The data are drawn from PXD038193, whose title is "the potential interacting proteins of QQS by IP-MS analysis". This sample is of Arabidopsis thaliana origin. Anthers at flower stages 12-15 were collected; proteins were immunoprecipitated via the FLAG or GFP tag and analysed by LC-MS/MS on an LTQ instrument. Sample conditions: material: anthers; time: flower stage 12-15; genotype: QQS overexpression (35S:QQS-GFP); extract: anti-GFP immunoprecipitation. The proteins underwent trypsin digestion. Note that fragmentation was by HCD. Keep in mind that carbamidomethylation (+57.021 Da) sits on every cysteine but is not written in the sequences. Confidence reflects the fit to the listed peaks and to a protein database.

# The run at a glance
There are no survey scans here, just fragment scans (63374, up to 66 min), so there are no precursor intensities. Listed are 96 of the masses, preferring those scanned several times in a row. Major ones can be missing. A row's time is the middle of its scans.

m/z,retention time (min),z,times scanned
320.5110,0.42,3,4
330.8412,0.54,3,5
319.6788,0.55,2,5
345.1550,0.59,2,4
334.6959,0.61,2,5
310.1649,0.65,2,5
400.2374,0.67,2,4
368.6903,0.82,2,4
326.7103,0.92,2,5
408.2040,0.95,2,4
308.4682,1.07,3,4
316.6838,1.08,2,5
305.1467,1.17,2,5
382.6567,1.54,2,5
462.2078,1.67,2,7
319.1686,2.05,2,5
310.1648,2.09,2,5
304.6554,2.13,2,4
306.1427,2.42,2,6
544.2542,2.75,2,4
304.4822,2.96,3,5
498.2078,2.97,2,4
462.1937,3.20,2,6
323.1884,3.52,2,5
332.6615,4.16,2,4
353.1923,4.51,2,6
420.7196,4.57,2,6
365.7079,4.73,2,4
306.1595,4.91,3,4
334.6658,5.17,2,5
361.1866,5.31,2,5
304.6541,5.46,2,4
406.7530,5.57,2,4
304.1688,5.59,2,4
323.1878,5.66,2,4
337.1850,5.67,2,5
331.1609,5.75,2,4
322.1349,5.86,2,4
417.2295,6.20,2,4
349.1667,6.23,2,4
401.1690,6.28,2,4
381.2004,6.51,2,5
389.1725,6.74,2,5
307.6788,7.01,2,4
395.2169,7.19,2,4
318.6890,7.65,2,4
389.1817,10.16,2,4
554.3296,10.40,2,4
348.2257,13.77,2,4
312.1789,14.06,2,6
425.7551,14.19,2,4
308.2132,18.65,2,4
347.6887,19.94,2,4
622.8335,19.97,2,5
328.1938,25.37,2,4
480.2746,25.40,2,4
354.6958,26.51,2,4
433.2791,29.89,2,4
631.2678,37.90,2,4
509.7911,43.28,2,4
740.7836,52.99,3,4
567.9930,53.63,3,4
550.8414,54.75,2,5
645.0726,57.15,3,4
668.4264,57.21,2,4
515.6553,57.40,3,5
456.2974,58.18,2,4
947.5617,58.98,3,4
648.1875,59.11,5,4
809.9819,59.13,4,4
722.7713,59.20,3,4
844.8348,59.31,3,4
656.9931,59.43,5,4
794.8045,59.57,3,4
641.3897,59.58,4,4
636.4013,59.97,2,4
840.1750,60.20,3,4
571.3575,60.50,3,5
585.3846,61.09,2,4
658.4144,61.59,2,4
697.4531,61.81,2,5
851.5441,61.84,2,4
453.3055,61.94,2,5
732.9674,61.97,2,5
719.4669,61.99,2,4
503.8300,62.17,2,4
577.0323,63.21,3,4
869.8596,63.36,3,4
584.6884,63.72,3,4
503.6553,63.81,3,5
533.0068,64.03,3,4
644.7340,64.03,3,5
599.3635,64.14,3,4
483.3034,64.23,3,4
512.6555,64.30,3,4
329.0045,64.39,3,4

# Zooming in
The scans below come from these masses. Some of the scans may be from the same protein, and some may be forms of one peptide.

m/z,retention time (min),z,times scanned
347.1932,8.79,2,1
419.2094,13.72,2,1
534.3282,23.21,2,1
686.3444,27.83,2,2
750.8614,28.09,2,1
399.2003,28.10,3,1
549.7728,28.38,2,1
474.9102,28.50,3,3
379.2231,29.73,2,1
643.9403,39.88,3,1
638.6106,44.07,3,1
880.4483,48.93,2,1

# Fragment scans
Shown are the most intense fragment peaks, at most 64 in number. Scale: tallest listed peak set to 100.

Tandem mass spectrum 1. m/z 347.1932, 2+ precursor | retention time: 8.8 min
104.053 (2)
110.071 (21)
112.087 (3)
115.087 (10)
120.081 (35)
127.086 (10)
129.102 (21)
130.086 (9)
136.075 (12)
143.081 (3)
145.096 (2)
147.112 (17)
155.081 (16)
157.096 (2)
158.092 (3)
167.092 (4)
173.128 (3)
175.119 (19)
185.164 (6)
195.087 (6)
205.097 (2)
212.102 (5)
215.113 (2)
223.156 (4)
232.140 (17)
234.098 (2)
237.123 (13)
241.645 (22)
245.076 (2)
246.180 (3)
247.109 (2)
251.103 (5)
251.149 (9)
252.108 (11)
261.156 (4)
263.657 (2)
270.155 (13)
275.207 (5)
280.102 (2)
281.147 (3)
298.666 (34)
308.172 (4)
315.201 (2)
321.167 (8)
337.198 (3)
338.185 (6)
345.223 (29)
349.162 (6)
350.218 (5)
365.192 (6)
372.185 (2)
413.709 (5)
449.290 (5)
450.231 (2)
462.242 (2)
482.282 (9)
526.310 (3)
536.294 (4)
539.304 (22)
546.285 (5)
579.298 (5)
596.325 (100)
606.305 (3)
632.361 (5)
Proposed peptide: PGGHLGR
Estimated probability: 99%
Source protein: Large ribosomal subunit protein uL4y (RPL4D, P49691) (or a close relative)
Labelled peaks:
mz,ion
110.07,imm. H
112.09,imm. R-NH3
127.09,a2
155.08,b2
158.09,y1-NH3
167.09,internal-GH-CO
175.12,y1
195.09,internal-GH
212.10,b3
215.11,y2-NH3
223.16,internal-HL-CO
232.14,y2
241.65,y4²⁺
251.15,internal-HL
252.11,internal-GGH
270.16,y5²⁺
298.67,y6²⁺
308.17,internal-GHL
321.17,a4
338.19,parent-H2O²⁺
345.22,y3
349.16,b4
365.19,internal-GGHL
462.24,b5
482.28,y4
539.30,y5
579.30,y6-NH3
596.33,y6

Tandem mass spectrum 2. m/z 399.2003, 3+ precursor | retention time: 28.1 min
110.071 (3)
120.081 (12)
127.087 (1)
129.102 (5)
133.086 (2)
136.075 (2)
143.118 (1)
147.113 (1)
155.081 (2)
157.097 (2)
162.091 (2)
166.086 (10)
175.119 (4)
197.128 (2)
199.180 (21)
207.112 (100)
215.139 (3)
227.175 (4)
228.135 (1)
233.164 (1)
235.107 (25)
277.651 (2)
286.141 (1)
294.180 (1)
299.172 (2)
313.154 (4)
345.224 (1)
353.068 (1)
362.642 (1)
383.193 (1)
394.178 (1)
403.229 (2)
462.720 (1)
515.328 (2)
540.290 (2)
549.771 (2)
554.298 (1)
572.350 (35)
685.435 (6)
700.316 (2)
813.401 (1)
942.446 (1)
Proposed peptide: PGVELCHVER
Estimated probability: 90%
Source protein: Large ribosomal subunit protein uL4y (RPL4D, P49691) (or a close relative)
Labelled peaks:
mz,ion
110.07,imm. H
127.09,a2
155.08,b2
175.12,y1
383.19,b4
403.23,y3
462.72,y7-H2O²⁺
540.29,y4
549.77,y9²⁺
700.32,y5
813.40,y6
942.45,y7

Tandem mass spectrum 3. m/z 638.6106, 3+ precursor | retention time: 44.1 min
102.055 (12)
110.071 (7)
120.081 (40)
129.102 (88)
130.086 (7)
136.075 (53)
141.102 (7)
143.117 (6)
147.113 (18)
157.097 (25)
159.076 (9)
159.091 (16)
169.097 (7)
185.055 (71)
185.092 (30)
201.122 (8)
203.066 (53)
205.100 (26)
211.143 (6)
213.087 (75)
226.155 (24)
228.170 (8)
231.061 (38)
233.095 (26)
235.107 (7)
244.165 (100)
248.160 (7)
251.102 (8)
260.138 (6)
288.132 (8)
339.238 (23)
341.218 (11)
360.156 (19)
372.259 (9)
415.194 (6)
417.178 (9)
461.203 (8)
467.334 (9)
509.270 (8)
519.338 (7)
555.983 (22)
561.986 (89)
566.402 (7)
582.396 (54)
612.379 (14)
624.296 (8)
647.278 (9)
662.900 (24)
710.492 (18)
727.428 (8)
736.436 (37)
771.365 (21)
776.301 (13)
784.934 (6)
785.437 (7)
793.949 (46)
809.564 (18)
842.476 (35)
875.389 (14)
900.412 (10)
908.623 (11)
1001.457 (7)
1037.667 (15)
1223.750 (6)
Proposed peptide: TMISDSDYTEFDNFTK
Estimated probability: 99%
Source protein: Large ribosomal subunit protein uL4y (RPL4D, P49691) (or a close relative)
Labelled peaks:
mz,ion
102.06,imm. E
120.08,imm. F
129.10,y1-H2O
130.09,y1-NH3
136.08,imm. Y
147.11,y1
205.10,a2
233.10,b2
248.16,y2
509.27,y4
624.30,y5
771.37,y6
776.30,y13-NH3²⁺
900.41,y7
1001.46,y8
Likely also present: DDPDFTWEVVKPLKPK (3+), giving b2 231.06, y2 244.17, y3 372.26, y5 582.40, y6 710.49, y7 809.56, y8 908.62, y9 1037.67, y10 1223.75

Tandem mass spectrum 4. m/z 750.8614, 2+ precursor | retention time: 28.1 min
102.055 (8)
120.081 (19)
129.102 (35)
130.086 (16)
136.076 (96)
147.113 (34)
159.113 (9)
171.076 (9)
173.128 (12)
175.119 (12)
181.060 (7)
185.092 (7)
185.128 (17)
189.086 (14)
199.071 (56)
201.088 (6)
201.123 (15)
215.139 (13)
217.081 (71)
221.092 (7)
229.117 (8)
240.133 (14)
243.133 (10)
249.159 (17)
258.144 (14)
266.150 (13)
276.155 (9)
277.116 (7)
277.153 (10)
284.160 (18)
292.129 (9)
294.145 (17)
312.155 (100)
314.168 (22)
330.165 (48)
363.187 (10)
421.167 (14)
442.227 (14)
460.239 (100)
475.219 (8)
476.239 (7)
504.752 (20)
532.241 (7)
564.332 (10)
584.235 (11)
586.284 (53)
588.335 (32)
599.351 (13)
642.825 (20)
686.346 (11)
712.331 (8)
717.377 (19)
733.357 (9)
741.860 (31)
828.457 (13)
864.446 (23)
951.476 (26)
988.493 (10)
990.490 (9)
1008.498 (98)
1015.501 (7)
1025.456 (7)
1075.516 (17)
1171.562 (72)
Proposed peptide: ESIYGSFEKPSEK
Estimated probability: 99%
Source protein: Large ribosomal subunit protein uL4y (RPL4D, P49691) (or a close relative)
Labelled peaks:
mz,ion
102.06,a1
120.08,imm. F
129.10,y1-H2O
130.09,y1-NH3
136.08,imm. Y
147.11,y1
173.13,internal-SI-CO
185.09,internal-PS
189.09,a2
199.07,b2-H2O
201.12,internal-SI
217.08,b2
221.09,internal-YG
249.16,internal-IY-CO
258.14,y2-H2O
276.16,y2
277.12,internal-FE
277.15,internal-IY
292.13,internal-GSF
312.16,b3-H2O
330.17,b3
363.19,y3
442.23,y4-H2O
460.24,y4
475.22,b4-H2O
476.24,y8²⁺
504.75,y9²⁺
532.24,b5-H2O
586.28,y10²⁺
588.34,y5
642.83,y11²⁺
686.35,y12²⁺
717.38,y6
741.86,parent-H2O²⁺
864.45,y7
951.48,y8
990.49,y9-H2O
1008.50,y9
1171.56,y10

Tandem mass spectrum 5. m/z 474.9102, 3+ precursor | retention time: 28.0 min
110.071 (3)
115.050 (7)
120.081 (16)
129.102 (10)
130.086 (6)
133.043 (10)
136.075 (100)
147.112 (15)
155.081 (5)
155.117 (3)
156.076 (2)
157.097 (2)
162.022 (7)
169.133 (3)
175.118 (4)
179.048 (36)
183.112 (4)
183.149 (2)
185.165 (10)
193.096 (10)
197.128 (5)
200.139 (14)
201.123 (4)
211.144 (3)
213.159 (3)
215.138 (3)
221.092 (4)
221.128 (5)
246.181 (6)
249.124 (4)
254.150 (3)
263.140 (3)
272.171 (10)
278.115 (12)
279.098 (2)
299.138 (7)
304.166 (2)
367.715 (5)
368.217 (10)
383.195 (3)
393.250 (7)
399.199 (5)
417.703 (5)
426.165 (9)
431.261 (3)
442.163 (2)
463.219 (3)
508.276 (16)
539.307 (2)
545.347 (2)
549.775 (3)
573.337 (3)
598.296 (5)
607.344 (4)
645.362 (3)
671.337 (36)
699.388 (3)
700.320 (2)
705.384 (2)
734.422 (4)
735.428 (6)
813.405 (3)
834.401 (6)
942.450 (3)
Relative to scan 2, the neutral mass is about 227.13 Da heavier. Shared peaks include scan 2's y1, y5, y6, y7 and y9²⁺.
Proposed peptide: NLPGVELCHVER
Estimated probability: 90%
Source protein: Large ribosomal subunit protein uL4y (RPL4D, P49691) (or a close relative)
Labelled peaks:
mz,ion
110.07,imm. H
133.04,imm. C(cam)
175.12,y1
200.14,a2
304.17,y2
399.20,y10³⁺
463.22,y7-NH3²⁺
549.78,y9²⁺
598.30,y10²⁺
700.32,y5
705.38,b7-H2O
813.41,y6
942.45,y7
Likely also present: GGYYDFVK (2+), giving b2 115.05, y1 147.11, y2 246.18, b3 278.12, y3 393.25, y4 508.28, y5 671.34, y6 834.40

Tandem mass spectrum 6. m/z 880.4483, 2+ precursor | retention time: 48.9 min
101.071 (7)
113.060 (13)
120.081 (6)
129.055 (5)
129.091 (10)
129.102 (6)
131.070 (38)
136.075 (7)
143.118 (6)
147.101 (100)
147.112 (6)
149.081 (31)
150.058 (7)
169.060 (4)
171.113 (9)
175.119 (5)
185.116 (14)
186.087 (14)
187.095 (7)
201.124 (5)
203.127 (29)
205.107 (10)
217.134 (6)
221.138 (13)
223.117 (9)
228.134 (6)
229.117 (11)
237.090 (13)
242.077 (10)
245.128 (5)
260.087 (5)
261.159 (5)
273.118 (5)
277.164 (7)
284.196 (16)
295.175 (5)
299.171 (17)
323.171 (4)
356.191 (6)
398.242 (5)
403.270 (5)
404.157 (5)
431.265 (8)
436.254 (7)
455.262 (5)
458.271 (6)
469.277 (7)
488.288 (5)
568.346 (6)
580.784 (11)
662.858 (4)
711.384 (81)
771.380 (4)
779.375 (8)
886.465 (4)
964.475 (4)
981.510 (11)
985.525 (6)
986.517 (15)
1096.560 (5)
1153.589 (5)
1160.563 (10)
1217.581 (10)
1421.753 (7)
Proposed peptide: IGQVAVGGAGGNPFLGQSM
Estimated probability: 90%
Source protein: ATP-dependent zinc metalloprotease FTSH 5, chloroplastic (FTSH5, Q9FH02)
Labelled peaks:
mz,ion
101.07,imm. Q
120.08,imm. F
143.12,a2
150.06,y1
171.11,b2
237.09,y2
299.17,b3
398.24,b4
404.16,y4-H2O
469.28,b5
568.35,b6
779.38,y7
964.48,b12-NH3
981.51,b12

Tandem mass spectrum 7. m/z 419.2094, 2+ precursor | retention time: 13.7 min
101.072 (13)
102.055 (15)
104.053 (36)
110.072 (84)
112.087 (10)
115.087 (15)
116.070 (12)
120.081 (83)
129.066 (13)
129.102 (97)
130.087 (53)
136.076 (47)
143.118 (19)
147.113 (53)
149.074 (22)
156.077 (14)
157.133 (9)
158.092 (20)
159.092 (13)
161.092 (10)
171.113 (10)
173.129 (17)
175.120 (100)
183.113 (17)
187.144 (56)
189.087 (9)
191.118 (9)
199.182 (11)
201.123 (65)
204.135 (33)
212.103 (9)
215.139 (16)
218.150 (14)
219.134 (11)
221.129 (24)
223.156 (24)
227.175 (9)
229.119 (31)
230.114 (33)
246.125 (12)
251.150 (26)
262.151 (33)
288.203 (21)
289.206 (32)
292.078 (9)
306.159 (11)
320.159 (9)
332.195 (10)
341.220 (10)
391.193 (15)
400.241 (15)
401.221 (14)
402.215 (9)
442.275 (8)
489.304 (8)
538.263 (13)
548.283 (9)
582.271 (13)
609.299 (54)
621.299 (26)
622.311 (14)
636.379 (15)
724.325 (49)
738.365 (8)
Proposed peptide: IDAFESR
Estimated probability: 95%
Source protein: Inositol transporter 4 (INT4, O23492)
Labelled peaks:
mz,ion
102.06,imm. E
112.09,imm. R-NH3
120.08,imm. F
158.09,y1-NH3
175.12,y1
201.12,a2
229.12,b2
262.15,y2
391.19,y3
538.26,y4
609.30,y5
724.33,y6

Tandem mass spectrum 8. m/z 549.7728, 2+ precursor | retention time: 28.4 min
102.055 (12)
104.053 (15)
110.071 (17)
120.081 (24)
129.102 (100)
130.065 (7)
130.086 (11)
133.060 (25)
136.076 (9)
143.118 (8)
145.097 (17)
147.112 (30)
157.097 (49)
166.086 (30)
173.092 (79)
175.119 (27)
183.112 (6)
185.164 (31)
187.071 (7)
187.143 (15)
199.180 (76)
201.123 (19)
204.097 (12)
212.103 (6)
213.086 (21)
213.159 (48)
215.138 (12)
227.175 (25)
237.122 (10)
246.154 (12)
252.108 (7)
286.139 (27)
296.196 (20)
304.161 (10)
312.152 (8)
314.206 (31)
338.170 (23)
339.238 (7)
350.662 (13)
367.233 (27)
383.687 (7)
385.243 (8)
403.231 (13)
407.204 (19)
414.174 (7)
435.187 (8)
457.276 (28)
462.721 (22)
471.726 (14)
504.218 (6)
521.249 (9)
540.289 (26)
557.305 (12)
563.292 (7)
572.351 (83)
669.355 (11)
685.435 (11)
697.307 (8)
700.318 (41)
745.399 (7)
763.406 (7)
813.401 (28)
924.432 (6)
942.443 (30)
Relative to scan 2, this peptide measures about 97.05 Da lighter. Recurring here: scan 2's y1, y3, y4, y5, y6 and y7. Shifted by that mass: scan 2's b4 to 286.14 (b3 here).
Proposed peptide: GVELCHVER
Estimated probability: 99%
Source protein: Large ribosomal subunit protein uL4y (RPL4D, P49691) (or a close relative)
Labelled peaks:
mz,ion
102.06,imm. E
110.07,imm. H
129.10,a2
157.10,b2
175.12,y1
286.14,b3
304.16,y2
350.66,y5²⁺
403.23,y3
407.20,y6²⁺
471.73,y7²⁺
540.29,y4
700.32,y5
813.40,y6
942.44,y7

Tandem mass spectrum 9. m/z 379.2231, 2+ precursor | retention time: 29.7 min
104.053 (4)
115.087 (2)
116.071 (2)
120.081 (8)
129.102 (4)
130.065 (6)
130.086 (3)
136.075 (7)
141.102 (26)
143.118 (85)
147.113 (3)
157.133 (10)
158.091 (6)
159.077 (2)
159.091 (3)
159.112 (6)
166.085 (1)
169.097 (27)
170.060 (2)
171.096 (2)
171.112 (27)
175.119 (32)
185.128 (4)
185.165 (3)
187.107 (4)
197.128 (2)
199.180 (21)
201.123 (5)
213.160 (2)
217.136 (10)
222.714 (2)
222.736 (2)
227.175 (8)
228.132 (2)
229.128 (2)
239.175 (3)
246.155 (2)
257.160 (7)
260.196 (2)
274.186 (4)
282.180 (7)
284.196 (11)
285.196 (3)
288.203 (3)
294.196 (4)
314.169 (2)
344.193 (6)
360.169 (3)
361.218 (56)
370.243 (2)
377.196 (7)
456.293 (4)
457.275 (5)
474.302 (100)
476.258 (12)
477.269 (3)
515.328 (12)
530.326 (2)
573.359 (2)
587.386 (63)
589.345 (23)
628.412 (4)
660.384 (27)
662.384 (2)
Proposed peptide: PALVMAR
Estimated probability: 99%
Source protein: Large ribosomal subunit protein uL4y (RPL4D, P49691) (or a close relative)
Labelled peaks:
mz,ion
104.05,imm. M
141.10,a2
158.09,y1-NH3
169.10,b2
175.12,y1
229.13,y2-NH3
246.16,y2
282.18,b3
284.20,internal-ALV
360.17,y3-NH3
377.20,y3
476.26,y4
589.35,y5
660.38,y6

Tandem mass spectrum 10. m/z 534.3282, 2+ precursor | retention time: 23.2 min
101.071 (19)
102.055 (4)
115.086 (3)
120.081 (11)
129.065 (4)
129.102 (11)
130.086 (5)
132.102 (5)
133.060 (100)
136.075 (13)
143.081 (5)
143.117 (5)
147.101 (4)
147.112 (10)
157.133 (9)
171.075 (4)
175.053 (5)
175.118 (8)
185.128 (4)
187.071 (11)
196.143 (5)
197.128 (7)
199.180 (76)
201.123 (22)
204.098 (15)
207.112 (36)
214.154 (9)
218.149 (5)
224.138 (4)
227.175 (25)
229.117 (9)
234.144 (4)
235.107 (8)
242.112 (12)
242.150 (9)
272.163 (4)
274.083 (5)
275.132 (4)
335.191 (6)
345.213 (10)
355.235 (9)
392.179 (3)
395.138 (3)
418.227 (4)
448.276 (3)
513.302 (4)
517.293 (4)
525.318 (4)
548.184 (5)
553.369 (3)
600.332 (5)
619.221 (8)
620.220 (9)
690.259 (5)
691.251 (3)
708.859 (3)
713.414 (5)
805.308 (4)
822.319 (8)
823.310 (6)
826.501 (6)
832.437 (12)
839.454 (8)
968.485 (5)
Proposed peptide: QIILSPAPTK
Estimated probability: 50%
Not ruled out: QIIISAPTPK, probability 35%
Another sequence also explains some of the peaks.
Labelled peaks, taking the likeliest candidate:
mz,ion
101.07,a1
129.10,y1-H2O
130.09,y1-NH3
147.11,y1
214.15,a2
224.14,b2-H2O
242.15,b2
345.21,y3
355.24,b3
513.30,y5
525.32,parent-H2O²⁺
600.33,y6
713.41,y7
826.50,y8

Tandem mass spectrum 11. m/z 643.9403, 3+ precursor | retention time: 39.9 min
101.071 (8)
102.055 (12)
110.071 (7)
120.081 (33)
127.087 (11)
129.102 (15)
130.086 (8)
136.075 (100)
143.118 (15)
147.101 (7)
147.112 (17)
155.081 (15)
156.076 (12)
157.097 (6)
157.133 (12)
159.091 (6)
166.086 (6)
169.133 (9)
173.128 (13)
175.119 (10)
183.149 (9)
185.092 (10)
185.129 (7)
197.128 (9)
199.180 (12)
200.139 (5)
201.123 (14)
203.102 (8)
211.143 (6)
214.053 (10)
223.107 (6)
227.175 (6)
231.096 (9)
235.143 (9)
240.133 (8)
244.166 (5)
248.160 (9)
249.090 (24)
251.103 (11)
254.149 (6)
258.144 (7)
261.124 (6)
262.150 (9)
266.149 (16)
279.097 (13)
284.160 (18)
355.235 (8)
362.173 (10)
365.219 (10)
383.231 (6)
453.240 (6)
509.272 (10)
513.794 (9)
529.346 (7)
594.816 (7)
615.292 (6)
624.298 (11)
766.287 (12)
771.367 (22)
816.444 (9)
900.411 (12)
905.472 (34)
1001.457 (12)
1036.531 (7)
Relative to scan 3, this peptide measures about 15.99 Da heavier. The peaks in common include that scan's y1, y2, y4, y5, y6, y7 and y8. Shifted by that mass: that scan's b2 to 249.09.
Proposed peptide: TM[Oxidation]ISDSDYTEFDNFTK
Estimated probability: 99%
Source protein: Large ribosomal subunit protein uL4y (RPL4D, P49691) (or a close relative)
Labelled peaks:
mz,ion
102.06,imm. E
120.08,imm. F
129.10,y1-H2O
130.09,y1-NH3
136.08,imm. Y
147.11,y1
185.09,b2-CH4SO
248.16,y2
249.09,b2
362.17,b3
509.27,y4
624.30,y5
766.29,b7
771.37,y6
900.41,y7
1001.46,y8

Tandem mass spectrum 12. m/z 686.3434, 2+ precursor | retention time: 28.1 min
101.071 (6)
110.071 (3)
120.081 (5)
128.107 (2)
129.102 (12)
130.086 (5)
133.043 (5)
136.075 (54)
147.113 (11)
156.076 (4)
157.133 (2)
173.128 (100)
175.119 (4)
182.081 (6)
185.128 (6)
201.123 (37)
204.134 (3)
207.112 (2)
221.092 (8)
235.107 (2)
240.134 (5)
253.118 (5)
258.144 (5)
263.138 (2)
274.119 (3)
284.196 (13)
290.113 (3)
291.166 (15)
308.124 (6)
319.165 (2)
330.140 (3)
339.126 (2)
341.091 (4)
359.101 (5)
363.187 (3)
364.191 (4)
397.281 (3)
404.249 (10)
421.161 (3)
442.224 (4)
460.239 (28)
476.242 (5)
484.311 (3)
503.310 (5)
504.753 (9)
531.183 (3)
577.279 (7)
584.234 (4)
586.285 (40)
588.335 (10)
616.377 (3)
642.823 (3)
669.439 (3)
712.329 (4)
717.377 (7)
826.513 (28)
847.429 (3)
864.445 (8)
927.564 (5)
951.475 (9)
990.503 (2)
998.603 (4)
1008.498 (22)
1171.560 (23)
Against scan 4, the neutral mass is about 129.04 Da lighter. Recurring here: scan 4's y7, y8, y8²⁺, y9, y9²⁺, y10, y10²⁺ and y11²⁺. Shifted by that mass: scan 4's b3 to 201.12 (b2 here).
Proposed peptide: SIYGSFEKPSEK
Estimated probability: 99%
Source protein: Large ribosomal subunit protein uL4y (RPL4D, P49691) (or a close relative)
Labelled peaks:
mz,ion
120.08,imm. F
129.10,y1-H2O
130.09,y1-NH3
136.08,imm. Y
147.11,y1
173.13,a2
201.12,b2
207.11,internal-SF-CO
221.09,internal-YG
235.11,internal-SF
258.14,y2-H2O
290.11,internal-YGS-H2O
308.12,internal-YGS
363.19,y3
442.22,y4-H2O
460.24,y4
476.24,y8²⁺
504.75,y9²⁺
577.28,y10-H2O²⁺
586.29,y10²⁺
588.34,y5
642.82,y11²⁺
717.38,y6
864.45,y7
951.48,y8
1008.50,y9
1171.56,y10

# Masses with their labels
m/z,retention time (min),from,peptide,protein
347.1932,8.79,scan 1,PGGHLGR,RPL4D (or a close relative)
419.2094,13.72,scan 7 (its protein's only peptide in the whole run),IDAFESR,INT4 (rests on one peptide)
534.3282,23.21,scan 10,QIILSPAPTK (only a guess),-
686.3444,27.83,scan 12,SIYGSFEKPSEK,RPL4D (or a close relative)
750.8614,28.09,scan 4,ESIYGSFEKPSEK,RPL4D (or a close relative)
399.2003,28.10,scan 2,PGVELCHVER,RPL4D (or a close relative)
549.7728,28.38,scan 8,GVELCHVER,RPL4D (or a close relative)
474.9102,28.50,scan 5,NLPGVELCHVER,RPL4D (or a close relative)
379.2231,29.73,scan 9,PALVMAR,RPL4D (or a close relative)
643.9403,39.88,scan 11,TM[Oxidation]ISDSDYTEFDNFTK,RPL4D (or a close relative)
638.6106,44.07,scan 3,TMISDSDYTEFDNFTK,RPL4D (or a close relative)
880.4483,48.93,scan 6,IGQVAVGGAGGNPFLGQSM,FTSH5

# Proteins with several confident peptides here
- Scans 1, 2, 3, 4, 5, 8, 9, 11 and 12: 8 peptides of Large ribosomal subunit protein uL4y (RPL4D, P49691). These scans cover residues 140-146, 230-241, 249-255, 268-280 and 386-401 of its 407 residues. Each could also come from a close relative.